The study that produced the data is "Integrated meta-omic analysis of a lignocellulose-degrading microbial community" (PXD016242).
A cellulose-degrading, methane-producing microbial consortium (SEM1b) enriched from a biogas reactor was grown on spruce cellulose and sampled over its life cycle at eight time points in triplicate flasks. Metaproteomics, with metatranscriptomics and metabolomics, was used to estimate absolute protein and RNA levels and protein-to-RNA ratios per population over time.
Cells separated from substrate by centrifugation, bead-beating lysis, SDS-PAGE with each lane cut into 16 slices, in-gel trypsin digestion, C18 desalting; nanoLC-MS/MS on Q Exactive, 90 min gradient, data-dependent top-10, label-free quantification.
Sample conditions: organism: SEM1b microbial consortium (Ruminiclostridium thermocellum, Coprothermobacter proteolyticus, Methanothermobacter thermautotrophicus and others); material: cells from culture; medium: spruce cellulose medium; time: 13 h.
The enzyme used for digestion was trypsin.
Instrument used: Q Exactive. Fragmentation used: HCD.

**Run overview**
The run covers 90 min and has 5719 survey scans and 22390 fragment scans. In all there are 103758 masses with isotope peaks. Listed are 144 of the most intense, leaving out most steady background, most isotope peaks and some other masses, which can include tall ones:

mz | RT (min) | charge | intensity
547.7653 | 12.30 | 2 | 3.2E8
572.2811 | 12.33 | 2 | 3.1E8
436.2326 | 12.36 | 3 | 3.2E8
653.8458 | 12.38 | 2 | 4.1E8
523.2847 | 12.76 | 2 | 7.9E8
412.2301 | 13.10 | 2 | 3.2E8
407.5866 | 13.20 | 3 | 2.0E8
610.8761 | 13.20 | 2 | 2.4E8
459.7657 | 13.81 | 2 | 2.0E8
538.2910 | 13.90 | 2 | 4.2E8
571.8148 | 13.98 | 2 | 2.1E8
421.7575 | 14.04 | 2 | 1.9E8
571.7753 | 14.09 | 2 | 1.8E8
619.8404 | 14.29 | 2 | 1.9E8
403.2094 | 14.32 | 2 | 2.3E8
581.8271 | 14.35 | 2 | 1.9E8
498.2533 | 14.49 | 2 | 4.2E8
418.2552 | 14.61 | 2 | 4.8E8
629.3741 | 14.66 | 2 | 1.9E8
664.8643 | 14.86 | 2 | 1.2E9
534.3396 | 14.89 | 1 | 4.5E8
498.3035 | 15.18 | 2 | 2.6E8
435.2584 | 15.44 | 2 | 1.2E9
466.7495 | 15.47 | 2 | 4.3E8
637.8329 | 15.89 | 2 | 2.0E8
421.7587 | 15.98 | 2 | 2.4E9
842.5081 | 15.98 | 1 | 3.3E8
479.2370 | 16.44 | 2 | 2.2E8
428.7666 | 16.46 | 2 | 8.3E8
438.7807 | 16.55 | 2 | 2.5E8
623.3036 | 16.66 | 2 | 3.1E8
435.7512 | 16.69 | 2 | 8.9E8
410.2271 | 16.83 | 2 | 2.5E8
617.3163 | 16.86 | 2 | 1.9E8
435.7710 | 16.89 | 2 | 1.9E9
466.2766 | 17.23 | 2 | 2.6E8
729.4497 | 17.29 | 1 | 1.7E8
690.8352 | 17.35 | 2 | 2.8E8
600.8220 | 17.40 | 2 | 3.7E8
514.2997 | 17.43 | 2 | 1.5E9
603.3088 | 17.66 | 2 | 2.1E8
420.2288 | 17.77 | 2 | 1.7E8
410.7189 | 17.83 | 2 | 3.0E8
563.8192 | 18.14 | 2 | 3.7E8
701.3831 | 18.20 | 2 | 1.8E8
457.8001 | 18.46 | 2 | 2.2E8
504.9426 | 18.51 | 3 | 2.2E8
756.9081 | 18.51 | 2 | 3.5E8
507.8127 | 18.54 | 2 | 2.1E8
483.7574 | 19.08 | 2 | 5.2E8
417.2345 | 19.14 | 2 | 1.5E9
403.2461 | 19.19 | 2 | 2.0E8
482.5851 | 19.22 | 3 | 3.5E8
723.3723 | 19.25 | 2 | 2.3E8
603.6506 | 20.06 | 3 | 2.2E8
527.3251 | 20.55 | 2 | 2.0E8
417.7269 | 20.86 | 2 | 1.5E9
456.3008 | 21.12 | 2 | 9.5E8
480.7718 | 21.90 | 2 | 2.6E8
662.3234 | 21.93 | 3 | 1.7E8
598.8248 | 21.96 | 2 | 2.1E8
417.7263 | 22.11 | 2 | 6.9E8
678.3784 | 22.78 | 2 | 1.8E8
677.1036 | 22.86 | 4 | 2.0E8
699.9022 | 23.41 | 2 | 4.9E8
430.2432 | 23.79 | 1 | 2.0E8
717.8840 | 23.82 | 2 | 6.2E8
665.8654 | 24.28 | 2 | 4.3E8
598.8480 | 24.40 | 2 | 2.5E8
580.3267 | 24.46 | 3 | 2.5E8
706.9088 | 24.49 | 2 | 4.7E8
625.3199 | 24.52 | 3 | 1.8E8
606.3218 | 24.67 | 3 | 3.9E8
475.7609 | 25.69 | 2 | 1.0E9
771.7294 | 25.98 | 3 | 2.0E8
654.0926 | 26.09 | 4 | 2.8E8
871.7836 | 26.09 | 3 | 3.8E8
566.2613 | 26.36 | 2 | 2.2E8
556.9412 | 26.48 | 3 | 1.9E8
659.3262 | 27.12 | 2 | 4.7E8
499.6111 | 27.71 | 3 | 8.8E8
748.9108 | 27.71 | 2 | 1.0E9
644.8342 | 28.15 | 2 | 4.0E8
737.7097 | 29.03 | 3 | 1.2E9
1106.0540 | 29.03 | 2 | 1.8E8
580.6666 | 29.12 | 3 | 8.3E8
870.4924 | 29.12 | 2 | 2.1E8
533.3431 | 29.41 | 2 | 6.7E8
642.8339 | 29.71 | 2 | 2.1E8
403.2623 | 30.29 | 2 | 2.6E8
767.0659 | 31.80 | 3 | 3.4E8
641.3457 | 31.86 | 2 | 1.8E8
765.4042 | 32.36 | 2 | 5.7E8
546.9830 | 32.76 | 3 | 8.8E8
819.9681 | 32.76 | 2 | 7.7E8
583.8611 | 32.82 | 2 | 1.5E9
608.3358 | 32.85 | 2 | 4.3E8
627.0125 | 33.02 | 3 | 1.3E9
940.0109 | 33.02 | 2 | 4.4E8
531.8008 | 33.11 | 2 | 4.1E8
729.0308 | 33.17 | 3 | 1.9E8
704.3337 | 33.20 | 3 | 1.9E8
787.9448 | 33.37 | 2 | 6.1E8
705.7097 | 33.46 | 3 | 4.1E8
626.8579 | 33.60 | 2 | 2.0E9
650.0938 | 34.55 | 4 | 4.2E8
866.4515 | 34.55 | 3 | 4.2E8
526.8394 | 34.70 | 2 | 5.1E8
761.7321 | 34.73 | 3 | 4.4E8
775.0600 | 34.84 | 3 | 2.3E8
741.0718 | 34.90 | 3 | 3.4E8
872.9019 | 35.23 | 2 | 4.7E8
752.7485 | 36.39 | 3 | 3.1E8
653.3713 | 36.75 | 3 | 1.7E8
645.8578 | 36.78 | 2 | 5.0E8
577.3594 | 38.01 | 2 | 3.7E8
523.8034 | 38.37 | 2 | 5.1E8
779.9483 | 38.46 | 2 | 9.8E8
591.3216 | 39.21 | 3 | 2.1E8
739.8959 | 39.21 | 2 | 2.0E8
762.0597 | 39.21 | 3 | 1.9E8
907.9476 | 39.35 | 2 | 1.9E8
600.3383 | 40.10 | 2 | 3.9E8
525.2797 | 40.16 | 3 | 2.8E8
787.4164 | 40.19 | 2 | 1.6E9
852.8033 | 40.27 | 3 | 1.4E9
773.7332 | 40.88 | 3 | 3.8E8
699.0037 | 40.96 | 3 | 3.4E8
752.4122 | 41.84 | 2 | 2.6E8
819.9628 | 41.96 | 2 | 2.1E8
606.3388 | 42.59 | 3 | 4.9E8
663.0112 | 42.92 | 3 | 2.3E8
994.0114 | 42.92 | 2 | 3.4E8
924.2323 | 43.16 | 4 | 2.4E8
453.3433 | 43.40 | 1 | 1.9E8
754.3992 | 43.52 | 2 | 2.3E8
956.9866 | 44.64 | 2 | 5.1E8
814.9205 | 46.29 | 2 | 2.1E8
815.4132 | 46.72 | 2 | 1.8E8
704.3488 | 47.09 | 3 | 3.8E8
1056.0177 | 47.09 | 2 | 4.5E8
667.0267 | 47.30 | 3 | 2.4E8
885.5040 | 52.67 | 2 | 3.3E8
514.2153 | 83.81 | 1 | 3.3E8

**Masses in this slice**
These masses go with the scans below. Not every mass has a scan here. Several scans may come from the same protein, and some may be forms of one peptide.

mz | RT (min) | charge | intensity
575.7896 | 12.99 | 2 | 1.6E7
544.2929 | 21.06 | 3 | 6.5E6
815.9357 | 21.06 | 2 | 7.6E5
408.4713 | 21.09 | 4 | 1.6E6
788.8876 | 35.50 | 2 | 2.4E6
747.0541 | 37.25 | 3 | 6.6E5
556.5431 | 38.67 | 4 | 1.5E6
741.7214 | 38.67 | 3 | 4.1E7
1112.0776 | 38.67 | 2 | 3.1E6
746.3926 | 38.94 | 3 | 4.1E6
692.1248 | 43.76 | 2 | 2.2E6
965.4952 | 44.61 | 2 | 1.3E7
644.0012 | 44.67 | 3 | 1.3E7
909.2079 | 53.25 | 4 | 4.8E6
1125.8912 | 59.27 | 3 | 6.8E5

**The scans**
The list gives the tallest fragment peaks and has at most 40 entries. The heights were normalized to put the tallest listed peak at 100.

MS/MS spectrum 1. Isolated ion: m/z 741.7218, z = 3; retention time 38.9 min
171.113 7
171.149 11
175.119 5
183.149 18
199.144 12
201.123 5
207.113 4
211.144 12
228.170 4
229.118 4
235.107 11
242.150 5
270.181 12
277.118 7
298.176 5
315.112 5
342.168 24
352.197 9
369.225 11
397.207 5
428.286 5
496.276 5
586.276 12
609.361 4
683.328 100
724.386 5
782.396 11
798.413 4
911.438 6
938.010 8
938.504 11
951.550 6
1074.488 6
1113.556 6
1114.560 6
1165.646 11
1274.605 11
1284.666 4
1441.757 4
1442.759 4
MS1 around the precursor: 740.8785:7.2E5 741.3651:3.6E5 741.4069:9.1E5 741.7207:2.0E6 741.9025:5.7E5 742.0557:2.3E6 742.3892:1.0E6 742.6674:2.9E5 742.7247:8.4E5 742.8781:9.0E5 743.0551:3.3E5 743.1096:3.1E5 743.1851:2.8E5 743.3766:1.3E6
Assignment: VKPLGEVIDVDFEVPGC(+57.02)PPR (confidence 0.90)
From: F420-non-reducing hydrogenase subunit G (mvhG, Q50782, Methanothermobacter thermautotrophicus)
Peak labels:
171.113 7 int LG
171.149 11 ?
175.119 5 y(1)
183.149 18 ?
199.144 12 ?
201.123 5 int EV-CO
207.113 4 ?
211.144 12 b(2)-NH3
228.170 4 b(2)
229.118 4 int EV
235.107 11 ?
242.150 5 ?
270.181 12 ?
277.118 7 int FE
298.176 5 ?
315.112 5 int PGC(+57.02)
342.168 24 y(6)²⁺
352.197 9 y(3)-NH3
369.225 11 y(3)
397.207 5 int PLGE
428.286 5 ?
496.276 5 int PLGEV
586.276 12 y(5)
609.361 4 int PLGEVI
683.328 100 y(6)
724.386 5 ?
782.396 11 y(7)
798.413 4 ?
911.438 6 y(8)
938.010 8 ?
938.504 11 ?
951.550 6 b(9)
1074.488 6 ?
1113.556 6 ?
1114.560 6 ?
1165.646 11 b(11)
1274.605 11 ?
1284.666 4 ?
1441.757 4 b(13)
1442.759 4 b(13)+i

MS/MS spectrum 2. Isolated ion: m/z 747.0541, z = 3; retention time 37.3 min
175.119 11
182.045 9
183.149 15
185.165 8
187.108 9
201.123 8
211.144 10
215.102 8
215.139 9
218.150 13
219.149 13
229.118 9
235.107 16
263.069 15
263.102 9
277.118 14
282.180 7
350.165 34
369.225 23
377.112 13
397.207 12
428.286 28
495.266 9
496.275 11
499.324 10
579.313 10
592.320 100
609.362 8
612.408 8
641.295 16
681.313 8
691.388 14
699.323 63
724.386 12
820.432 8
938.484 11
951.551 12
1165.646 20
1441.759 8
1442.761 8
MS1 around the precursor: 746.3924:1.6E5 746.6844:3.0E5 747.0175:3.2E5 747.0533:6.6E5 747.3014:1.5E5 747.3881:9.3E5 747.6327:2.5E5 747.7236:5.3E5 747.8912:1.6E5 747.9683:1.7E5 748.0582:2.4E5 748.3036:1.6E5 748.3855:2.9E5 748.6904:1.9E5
Assignment: VKPLGEVIDVDFEVP(+15.99)GC(+57.02)PPR (confidence 0.40)
From: F420-non-reducing hydrogenase subunit G (mvhG, Q50782, Methanothermobacter thermautotrophicus), if the peptide is right
Peak labels:
175.119 11 y(1)
182.045 9 ?
183.149 15 ?
185.165 8 ?
187.108 9 ?
201.123 8 ?
211.144 10 b(2)-NH3
215.102 8 ?
215.139 9 ?
218.150 13 ?
219.149 13 ?
229.118 9 ?
235.107 16 ?
263.069 15 ?
263.102 9 ?
277.118 14 ?
282.180 7 ?
350.165 34 y(6)²⁺
369.225 23 y(3)
377.112 13 ?
397.207 12 int PLGE
428.286 28 ?
495.266 9 ?
496.275 11 int PLGEV
499.324 10 ?
579.313 10 ?
592.320 100 ?
609.362 8 int PLGEVI
612.408 8 ?
641.295 16 ?
681.313 8 ?
691.388 14 ?
699.323 63 y(6)
724.386 12 ?
820.432 8 ?
938.484 11 ?
951.551 12 b(9)
1165.646 20 b(11)
1441.759 8 b(13)
1442.761 8 b(13)+i

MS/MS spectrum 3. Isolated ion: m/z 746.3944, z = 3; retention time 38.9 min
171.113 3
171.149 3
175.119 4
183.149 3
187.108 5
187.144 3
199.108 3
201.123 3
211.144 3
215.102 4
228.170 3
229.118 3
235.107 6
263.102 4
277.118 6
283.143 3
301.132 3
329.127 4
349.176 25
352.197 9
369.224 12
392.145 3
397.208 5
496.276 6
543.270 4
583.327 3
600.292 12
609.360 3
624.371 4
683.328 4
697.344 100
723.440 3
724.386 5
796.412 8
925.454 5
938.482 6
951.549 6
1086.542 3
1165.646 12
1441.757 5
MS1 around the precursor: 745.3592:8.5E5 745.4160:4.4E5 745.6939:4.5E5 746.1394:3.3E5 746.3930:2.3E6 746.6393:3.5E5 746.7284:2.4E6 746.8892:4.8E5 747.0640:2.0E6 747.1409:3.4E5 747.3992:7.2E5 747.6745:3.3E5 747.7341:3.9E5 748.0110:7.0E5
Relative to scan 1, the neutral mass is about 14.02 Da heavier. Shared peaks include scan 1's b(2), b(9), b(11), b(13), y(1) and y(3). Moved by the same mass, divided by the ion's charge: scan 1's y(5) to 600.292, y(6) to 697.344, y(6)²⁺ to 349.176, y(7) to 796.412, y(8) to 925.454.
Assignment: VKPLGEVIDVDFEVPGC(+71.04)PPR (confidence 0.90)
From: F420-non-reducing hydrogenase subunit G (mvhG, Q50782, Methanothermobacter thermautotrophicus)
Peak labels:
171.113 3 int LG
171.149 3 ?
175.119 4 y(1)
183.149 3 ?
187.108 5 int DV-CO
187.144 3 ?
199.108 3 ?
201.123 3 int EV-CO
211.144 3 b(2)-NH3
215.102 4 int DV
228.170 3 b(2)
229.118 3 int EV
235.107 6 int DF-CO
263.102 4 int DF
277.118 6 int FE
283.143 3 ?
301.132 3 ?
329.127 4 int PGC(+71.04)
349.176 25 y(6)²⁺
352.197 9 y(3)-NH3
369.224 12 y(3)
392.145 3 int DFE
397.208 5 int PLGE
496.276 6 int PLGEV
543.270 4 y(4)
583.327 3 b(11)²⁺
600.292 12 y(5)
609.360 3 int PLGEVI
624.371 4 b(6)
683.328 4 ?
697.344 100 y(6)
723.440 3 b(7)
724.386 5 ?
796.412 8 y(7)
925.454 5 y(8)
938.482 6 ?
951.549 6 b(9)
1086.542 3 ?
1165.646 12 b(11)
1441.757 5 b(13)

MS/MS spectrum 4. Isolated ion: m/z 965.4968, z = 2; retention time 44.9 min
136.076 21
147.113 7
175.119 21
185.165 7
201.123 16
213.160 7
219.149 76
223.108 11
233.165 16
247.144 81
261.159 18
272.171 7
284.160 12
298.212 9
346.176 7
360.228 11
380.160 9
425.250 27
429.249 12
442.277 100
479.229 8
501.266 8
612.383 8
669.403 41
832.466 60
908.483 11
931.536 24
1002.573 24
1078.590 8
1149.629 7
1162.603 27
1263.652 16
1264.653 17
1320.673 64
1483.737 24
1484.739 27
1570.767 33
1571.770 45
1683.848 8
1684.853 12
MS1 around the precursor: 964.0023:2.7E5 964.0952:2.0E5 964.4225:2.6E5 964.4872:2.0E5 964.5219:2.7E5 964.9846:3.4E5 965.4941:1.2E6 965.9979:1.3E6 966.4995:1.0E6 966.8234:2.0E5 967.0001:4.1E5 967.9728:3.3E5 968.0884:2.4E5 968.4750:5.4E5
Assignment: FVISYGTC(+57.02)AVYGGIPGLR (confidence 0.99)
From: F420-non-reducing hydrogenase subunit G (mvhG, Q50782, Methanothermobacter thermautotrophicus)
Peak labels:
136.076 21 immonium Y
147.113 7 ?
175.119 21 y(1)
185.165 7 int VI-CO
201.123 16 int IS
213.160 7 int VI
219.149 76 a(2)
223.108 11 ?
233.165 16 ?
247.144 81 b(2)
261.159 18 ?
272.171 7 ?
284.160 12 ?
298.212 9 ?
346.176 7 ?
360.228 11 b(3)
380.160 9 ?
425.250 27 y(4)-NH3
429.249 12 b(4)-H2O
442.277 100 y(4)
479.229 8 ?
501.266 8 ?
612.383 8 y(6)
669.403 41 y(7)
832.466 60 y(8)
908.483 11 ?
931.536 24 y(9)
1002.573 24 y(10)
1078.590 8 ?
1149.629 7 ?
1162.603 27 y(11)
1263.652 16 y(12)
1264.653 17 y(12)+i
1320.673 64 y(13)
1483.737 24 y(14)
1484.739 27 y(14)+i
1570.767 33 y(15)
1571.770 45 y(15)+i
1683.848 8 y(16)
1684.853 12 y(16)+i

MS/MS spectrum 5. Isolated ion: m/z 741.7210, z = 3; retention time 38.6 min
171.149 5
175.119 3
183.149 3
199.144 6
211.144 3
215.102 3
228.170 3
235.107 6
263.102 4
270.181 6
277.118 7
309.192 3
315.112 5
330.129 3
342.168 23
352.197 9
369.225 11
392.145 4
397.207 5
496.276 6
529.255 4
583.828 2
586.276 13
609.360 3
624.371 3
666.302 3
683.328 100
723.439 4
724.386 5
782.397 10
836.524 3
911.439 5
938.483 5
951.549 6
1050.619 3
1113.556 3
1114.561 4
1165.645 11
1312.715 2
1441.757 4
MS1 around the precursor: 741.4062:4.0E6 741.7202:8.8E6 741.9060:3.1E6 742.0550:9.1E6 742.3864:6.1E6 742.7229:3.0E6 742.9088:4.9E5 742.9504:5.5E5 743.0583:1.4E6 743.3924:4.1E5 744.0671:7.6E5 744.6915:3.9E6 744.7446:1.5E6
The same precursor as scan 1 and at about the same time. Shared peaks include that scan's b(13), y(1), y(3), y(5), y(6), y(6)²⁺, y(7) and y(8).
Assignment: VKPLGEVIDVDFEVPGC(+57.02)PPR (confidence 0.99)
From: F420-non-reducing hydrogenase subunit G (mvhG, Q50782, Methanothermobacter thermautotrophicus)
Peak labels:
171.149 5 ?
175.119 3 y(1)
183.149 3 ?
199.144 6 ?
211.144 3 b(2)-NH3
215.102 3 int DV
228.170 3 b(2)
235.107 6 int DF-CO
263.102 4 int DF
270.181 6 ?
277.118 7 int FE
309.192 3 ?
315.112 5 int PGC(+57.02)
330.129 3 int DVD
342.168 23 y(6)²⁺
352.197 9 y(3)-NH3
369.225 11 y(3)
392.145 4 int DFE
397.207 5 int PLGE
496.276 6 int PLGEV
529.255 4 y(4)
583.828 2 ?
586.276 13 y(5)
609.360 3 int PLGEVI
624.371 3 b(6)
666.302 3 y(6)-NH3
683.328 100 y(6)
723.439 4 b(7)
724.386 5 ?
782.397 10 y(7)
836.524 3 b(8)
911.439 5 y(8)
938.483 5 ?
951.549 6 b(9)
1050.619 3 b(10)
1113.556 3 ?
1114.561 4 ?
1165.645 11 b(11)
1312.715 2 b(12)
1441.757 4 b(13)

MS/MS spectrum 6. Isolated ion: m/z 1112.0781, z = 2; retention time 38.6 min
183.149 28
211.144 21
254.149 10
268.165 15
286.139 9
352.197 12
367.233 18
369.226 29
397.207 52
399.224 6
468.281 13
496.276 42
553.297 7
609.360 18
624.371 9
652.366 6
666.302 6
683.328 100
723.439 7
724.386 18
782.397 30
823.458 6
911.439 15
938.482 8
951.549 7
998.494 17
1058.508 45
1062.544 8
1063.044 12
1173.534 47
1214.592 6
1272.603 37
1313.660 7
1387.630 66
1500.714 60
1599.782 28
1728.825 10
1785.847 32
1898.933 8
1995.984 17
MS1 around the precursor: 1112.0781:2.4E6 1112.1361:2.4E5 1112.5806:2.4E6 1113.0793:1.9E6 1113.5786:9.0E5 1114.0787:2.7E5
The same neutral mass as scan 5, at another charge and at about the same time. Shared peaks include that scan's b(6), b(7), b(9), y(3), y(6), y(7) and y(8).
Assignment: VKPLGEVIDVDFEVPGC(+57.02)PPR (confidence 0.99)
From: F420-non-reducing hydrogenase subunit G (mvhG, Q50782, Methanothermobacter thermautotrophicus)
Peak labels:
183.149 28 ?
211.144 21 b(2)-NH3
254.149 10 int VPG
268.165 15 int PLG
286.139 9 int GEV
352.197 12 y(3)-NH3
367.233 18 ?
369.226 29 y(3)
397.207 52 int PLGE
399.224 6 int LGEV
468.281 13 ?
496.276 42 int PLGEV
553.297 7 ?
609.360 18 int PLGEVI
624.371 9 b(6)
652.366 6 ?
666.302 6 y(6)-NH3
683.328 100 y(6)
723.439 7 b(7)
724.386 18 ?
782.397 30 y(7)
823.458 6 ?
911.439 15 y(8)
938.482 8 ?
951.549 7 b(9)
998.494 17 y(18)²⁺
1058.508 45 y(9)
1062.544 8 y(19)²⁺
1063.044 12 y(19)²⁺+i
1173.534 47 y(10)
1214.592 6 ?
1272.603 37 y(11)
1313.660 7 ?
1387.630 66 y(12)
1500.714 60 y(13)
1599.782 28 y(14)
1728.825 10 y(15)
1785.847 32 y(16)
1898.933 8 y(17)
1995.984 17 y(18)

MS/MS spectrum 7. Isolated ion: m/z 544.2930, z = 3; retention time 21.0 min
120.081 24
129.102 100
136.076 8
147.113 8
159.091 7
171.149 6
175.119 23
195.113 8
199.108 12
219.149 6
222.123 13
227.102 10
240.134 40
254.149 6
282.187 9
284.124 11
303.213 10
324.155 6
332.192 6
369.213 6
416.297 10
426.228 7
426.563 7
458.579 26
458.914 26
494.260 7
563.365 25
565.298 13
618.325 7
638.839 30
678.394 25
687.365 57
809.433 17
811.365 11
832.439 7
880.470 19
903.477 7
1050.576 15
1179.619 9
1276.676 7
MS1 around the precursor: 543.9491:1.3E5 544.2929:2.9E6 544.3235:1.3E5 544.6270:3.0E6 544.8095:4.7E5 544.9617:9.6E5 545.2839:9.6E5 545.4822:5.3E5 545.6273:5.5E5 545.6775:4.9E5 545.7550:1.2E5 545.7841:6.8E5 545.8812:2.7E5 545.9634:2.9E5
Assignment: EKPPEGLAMDFIKR (confidence 0.99)
From: F420-non-reducing hydrogenase subunit G (mvhG, Q50782, Methanothermobacter thermautotrophicus)
Peak labels:
120.081 24 immonium F
129.102 100 ?
136.076 8 ?
147.113 8 ?
159.091 7 ?
171.149 6 ?
175.119 23 y(1)
195.113 8 int PP
199.108 12 int PE-CO
219.149 6 ?
222.123 13 ?
227.102 10 int PE
240.134 40 b(2)-H2O
254.149 6 ?
282.187 9 y(4)²⁺
284.124 11 int PEG
303.213 10 y(2)
324.155 6 int PPE
332.192 6 ?
369.213 6 ?
416.297 10 y(3)
426.228 7 y(11)³⁺
426.563 7 y(11)³⁺+i
458.579 26 y(12)³⁺
458.914 26 y(12)³⁺+i
494.260 7 int PPEGL
563.365 25 y(4)
565.298 13 int PPEGLA
618.325 7 ?
638.839 30 y(11)²⁺
678.394 25 y(5)
687.365 57 y(12)²⁺
809.433 17 y(6)
811.365 11 ?
832.439 7 ?
880.470 19 y(7)
903.477 7 ?
1050.576 15 y(9)
1179.619 9 y(10)
1276.676 7 y(11)

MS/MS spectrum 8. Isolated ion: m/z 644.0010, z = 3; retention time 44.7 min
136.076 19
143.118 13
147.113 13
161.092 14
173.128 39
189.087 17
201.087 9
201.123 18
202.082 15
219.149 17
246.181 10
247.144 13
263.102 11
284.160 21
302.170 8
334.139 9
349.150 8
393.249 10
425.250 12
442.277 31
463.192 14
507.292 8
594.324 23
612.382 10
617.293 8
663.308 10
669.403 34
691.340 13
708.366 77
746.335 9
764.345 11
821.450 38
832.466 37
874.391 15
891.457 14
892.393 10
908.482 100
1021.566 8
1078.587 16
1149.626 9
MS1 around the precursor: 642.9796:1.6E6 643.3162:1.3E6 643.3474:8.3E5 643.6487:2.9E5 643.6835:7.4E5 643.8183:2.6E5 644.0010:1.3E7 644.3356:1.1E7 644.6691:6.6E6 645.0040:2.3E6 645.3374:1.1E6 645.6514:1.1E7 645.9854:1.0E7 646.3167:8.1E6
The same neutral mass as scan 4, at another charge and at about the same time. Shared peaks include that scan's b(2), y(4), y(6), y(7) and y(8).
Assignment: FVISYGTC(+57.02)AVYGGIPGLR (confidence 0.90)
From: F420-non-reducing hydrogenase subunit G (mvhG, Q50782, Methanothermobacter thermautotrophicus)
Peak labels:
136.076 19 immonium Y
143.118 13 ?
147.113 13 ?
161.092 14 ?
173.128 39 ?
189.087 17 ?
201.087 9 ?
201.123 18 ?
202.082 15 ?
219.149 17 a(2)
246.181 10 ?
247.144 13 b(2)
263.102 11 ?
284.160 21 ?
302.170 8 ?
334.139 9 ?
349.150 8 ?
393.249 10 ?
425.250 12 y(4)-NH3
442.277 31 y(4)
463.192 14 ?
507.292 8 ?
594.324 23 ?
612.382 10 y(6)
617.293 8 ?
663.308 10 ?
669.403 34 y(7)
691.340 13 ?
708.366 77 ?
746.335 9 ?
764.345 11 ?
821.450 38 ?
832.466 37 y(8)
874.391 15 ?
891.457 14 ?
892.393 10 ?
908.482 100 ?
1021.566 8 ?
1078.587 16 ?
1149.626 9 ?

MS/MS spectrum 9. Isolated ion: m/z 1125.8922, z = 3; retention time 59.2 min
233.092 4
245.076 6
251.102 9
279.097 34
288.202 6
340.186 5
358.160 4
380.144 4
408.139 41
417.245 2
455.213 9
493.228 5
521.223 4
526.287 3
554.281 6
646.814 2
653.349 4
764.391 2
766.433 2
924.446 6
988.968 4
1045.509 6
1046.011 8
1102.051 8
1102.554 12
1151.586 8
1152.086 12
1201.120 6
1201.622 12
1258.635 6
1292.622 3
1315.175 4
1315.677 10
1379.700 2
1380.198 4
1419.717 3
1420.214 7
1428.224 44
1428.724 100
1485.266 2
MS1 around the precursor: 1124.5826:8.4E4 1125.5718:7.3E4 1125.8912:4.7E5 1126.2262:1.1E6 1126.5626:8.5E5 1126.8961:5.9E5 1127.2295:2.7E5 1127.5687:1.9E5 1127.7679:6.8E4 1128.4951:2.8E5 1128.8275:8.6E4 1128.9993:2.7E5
Assignment: YDEIPELDVVIIEGGIVNDENREFAEELR (confidence 0.99)
From: F420-non-reducing hydrogenase subunit G (mvhG, Q50782, Methanothermobacter thermautotrophicus)
Peak labels:
233.092 4 ?
245.076 6 int DE
251.102 9 a(2)
279.097 34 b(2)
288.202 6 y(2)
340.186 5 int EIP
358.160 4 int DEI
380.144 4 a(3)
408.139 41 b(3)
417.245 2 y(3)
455.213 9 int DEIP
493.228 5 a(4)
521.223 4 b(4)
526.287 3 ?
554.281 6 int PELDV
646.814 2 y(10)²⁺
653.349 4 int PELDVV
764.391 2 y(6)
766.433 2 ?
924.446 6 y(16)²⁺
988.968 4 y(17)²⁺
1045.509 6 y(18)²⁺
1046.011 8 y(18)²⁺+i
1102.051 8 y(19)²⁺
1102.554 12 y(19)²⁺+i
1151.586 8 y(20)²⁺
1152.086 12 y(20)²⁺+i
1201.120 6 y(21)²⁺
1201.622 12 y(21)²⁺+i
1258.635 6 y(22)²⁺
1292.622 3 y(10)
1315.175 4 y(23)²⁺
1315.677 10 y(23)²⁺+i
1379.700 2 y(24)²⁺
1380.198 4 y(24)²⁺+i
1419.717 3 y(25)-NH3²⁺
1420.214 7 y(25)-NH3²⁺+i
1428.224 44 y(25)²⁺
1428.724 100 y(25)²⁺+i
1485.266 2 ?

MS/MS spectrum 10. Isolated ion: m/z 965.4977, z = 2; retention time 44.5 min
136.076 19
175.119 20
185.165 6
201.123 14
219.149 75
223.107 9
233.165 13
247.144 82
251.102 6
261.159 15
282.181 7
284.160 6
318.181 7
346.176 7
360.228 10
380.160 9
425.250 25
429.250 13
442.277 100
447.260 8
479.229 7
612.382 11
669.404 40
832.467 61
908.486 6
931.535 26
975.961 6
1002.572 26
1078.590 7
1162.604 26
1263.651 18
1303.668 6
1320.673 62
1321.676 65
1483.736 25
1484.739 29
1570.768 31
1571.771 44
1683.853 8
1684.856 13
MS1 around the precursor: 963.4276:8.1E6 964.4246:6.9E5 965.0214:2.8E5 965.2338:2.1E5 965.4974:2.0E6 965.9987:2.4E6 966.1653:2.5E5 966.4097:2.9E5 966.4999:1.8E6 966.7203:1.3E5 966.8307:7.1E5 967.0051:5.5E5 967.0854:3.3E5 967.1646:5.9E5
Same neutral mass as scan 8, at another charge and at about the same time. The peaks in common include scan 8's b(2), y(4), y(6), y(7) and y(8).
Assignment: FVISYGTC(+57.02)AVYGGIPGLR (confidence 0.99)
From: F420-non-reducing hydrogenase subunit G (mvhG, Q50782, Methanothermobacter thermautotrophicus)
Peak labels:
136.076 19 immonium Y
175.119 20 y(1)
185.165 6 ?
201.123 14 int IS
219.149 75 a(2)
223.107 9 int SY-CO
233.165 13 ?
247.144 82 b(2)
251.102 6 int SY
261.159 15 ?
282.181 7 ?
284.160 6 ?
318.181 7 ?
346.176 7 ?
360.228 10 b(3)
380.160 9 ?
425.250 25 y(4)-NH3
429.250 13 b(4)-H2O
442.277 100 y(4)
447.260 8 b(4)
479.229 7 ?
612.382 11 y(6)
669.404 40 y(7)
832.467 61 y(8)
908.486 6 ?
931.535 26 y(9)
975.961 6 ?
1002.572 26 y(10)
1078.590 7 ?
1162.604 26 y(11)
1263.651 18 y(12)
1303.668 6 ?
1320.673 62 y(13)
1321.676 65 y(13)+i
1483.736 25 y(14)
1484.739 29 y(14)+i
1570.768 31 y(15)
1571.771 44 y(15)+i
1683.853 8 y(16)
1684.856 13 y(16)+i

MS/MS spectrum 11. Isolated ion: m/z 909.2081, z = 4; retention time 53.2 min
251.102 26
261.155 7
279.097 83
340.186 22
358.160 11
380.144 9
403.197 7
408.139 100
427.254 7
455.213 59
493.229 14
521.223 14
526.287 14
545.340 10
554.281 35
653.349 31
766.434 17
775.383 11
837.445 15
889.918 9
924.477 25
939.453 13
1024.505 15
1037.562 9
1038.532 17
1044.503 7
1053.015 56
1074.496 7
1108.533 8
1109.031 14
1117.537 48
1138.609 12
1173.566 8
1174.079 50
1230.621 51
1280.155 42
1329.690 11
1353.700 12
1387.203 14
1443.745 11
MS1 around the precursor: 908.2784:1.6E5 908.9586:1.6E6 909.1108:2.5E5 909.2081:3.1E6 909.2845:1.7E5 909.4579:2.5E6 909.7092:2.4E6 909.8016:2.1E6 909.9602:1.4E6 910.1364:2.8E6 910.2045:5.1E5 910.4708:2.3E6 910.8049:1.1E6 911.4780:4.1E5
Assignment: YDEIPELDVVIIEGGIVNDENREFAEELREK as its M+1 isotope (confidence 0.99)
From: F420-non-reducing hydrogenase subunit G (mvhG, Q50782, Methanothermobacter thermautotrophicus)
Peak labels:
251.102 26 a(2)
261.155 7 ?
279.097 83 b(2)
340.186 22 int EIP
358.160 11 int DEI
380.144 9 a(3)
403.197 7 ?
408.139 100 b(3)
427.254 7 int LDVV
455.213 59 int DEIP
493.229 14 a(4)
521.223 14 b(4)
526.287 14 ?
545.340 10 y(4)
554.281 35 int PELDV
653.349 31 int PELDVV
766.434 17 ?
775.383 11 y(12)²⁺
837.445 15 ?
889.918 9 y(14)²⁺
924.477 25 ?
939.453 13 y(15)²⁺
1024.505 15 y(17)²⁺
1037.562 9 ?
1038.532 17 ?
1044.503 7 y(18)-NH3²⁺
1053.015 56 y(18)²⁺
1074.496 7 b(9)
1108.533 8 y(19)-H2O²⁺
1109.031 14 y(19)-NH3²⁺
1117.537 48 y(19)²⁺
1138.609 12 ?
1173.566 8 b(10)
1174.079 50 y(20)²⁺
1230.621 51 y(21)²⁺
1280.155 42 y(22)²⁺
1329.690 11 y(23)²⁺
1353.700 12 ?
1387.203 14 y(24)²⁺
1443.745 11 y(25)²⁺

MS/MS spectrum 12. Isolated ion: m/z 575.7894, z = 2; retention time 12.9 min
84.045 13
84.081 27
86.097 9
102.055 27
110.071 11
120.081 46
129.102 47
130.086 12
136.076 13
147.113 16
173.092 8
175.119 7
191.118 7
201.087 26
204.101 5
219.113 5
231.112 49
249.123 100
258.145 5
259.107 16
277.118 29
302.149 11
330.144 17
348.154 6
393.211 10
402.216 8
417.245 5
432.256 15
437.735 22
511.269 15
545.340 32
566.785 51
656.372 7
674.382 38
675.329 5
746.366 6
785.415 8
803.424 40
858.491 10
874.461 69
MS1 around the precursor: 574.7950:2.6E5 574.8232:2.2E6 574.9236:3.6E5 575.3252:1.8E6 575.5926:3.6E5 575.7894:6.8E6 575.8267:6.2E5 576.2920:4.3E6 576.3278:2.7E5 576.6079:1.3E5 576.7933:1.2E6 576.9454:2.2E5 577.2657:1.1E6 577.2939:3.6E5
Assignment: EFAEELREK (confidence 0.99)
From: F420-non-reducing hydrogenase subunit G (mvhG, Q50782, Methanothermobacter thermautotrophicus)
Peak labels:
84.045 13 immonium E-H2O
84.081 27 immonium K-NH3
86.097 9 immonium L/I
102.055 27 a(1)
110.071 11 ?
120.081 46 immonium F
129.102 47 y(1)-H2O
130.086 12 y(1)-NH3
136.076 13 ?
147.113 16 y(1)
173.092 8 int AE-CO
175.119 7 ?
191.118 7 int FA-CO
201.087 26 int AE
204.101 5 ?
219.113 5 int FA
231.112 49 ?
249.123 100 a(2)
258.145 5 y(2)-H2O
259.107 16 b(2)-H2O
277.118 29 b(2)
302.149 11 ?
330.144 17 b(3)-H2O
348.154 6 b(3)
393.211 10 y(6)-H2O²⁺
402.216 8 y(6)²⁺
417.245 5 ?
432.256 15 y(3)
437.735 22 y(7)²⁺
511.269 15 y(8)²⁺
545.340 32 y(4)
566.785 51 prec-H2O²⁺
656.372 7 y(5)-H2O
674.382 38 y(5)
675.329 5 ?
746.366 6 ?
785.415 8 y(6)-H2O
803.424 40 y(6)
858.491 10 ?
874.461 69 y(7)

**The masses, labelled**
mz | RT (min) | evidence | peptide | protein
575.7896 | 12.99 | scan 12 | EFAEELREK | mvhG
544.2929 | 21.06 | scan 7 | EKPPEGLAMDFIKR | mvhG
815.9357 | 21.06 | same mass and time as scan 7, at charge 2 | EKPPEGLAMDFIKR | mvhG
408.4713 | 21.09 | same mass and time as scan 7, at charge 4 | EKPPEGLAMDFIKR | mvhG
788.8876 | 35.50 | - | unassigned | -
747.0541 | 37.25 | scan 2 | VKPLGEVIDVDFEVP(+15.99)GC(+57.02)PPR (only a guess) | mvhG, if the peptide is right
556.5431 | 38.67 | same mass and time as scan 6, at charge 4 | VKPLGEVIDVDFEVPGC(+57.02)PPR | mvhG
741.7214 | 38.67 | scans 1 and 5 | VKPLGEVIDVDFEVPGC(+57.02)PPR | mvhG
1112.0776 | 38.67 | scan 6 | VKPLGEVIDVDFEVPGC(+57.02)PPR | mvhG
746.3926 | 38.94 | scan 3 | VKPLGEVIDVDFEVPGC(+71.04)PPR | mvhG
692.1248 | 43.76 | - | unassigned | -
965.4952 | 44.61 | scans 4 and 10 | FVISYGTC(+57.02)AVYGGIPGLR | mvhG
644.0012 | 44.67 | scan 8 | FVISYGTC(+57.02)AVYGGIPGLR | mvhG
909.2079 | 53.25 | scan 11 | YDEIPELDVVIIEGGIVNDENREFAEELREK as its M+1 isotope | mvhG
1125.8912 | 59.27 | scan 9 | YDEIPELDVVIIEGGIVNDENREFAEELR | mvhG

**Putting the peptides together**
- Scans 1, 3, 4, 5, 6, 7, 8, 9, 10, 11 and 12: 6 peptides of F420-non-reducing hydrogenase subunit G (mvhG, Q50782, Methanothermobacter thermautotrophicus). These scans cover residues 49-79, 82-99, 137-156 and 187-200 of its 308 residues. Scan 2 may belong here too.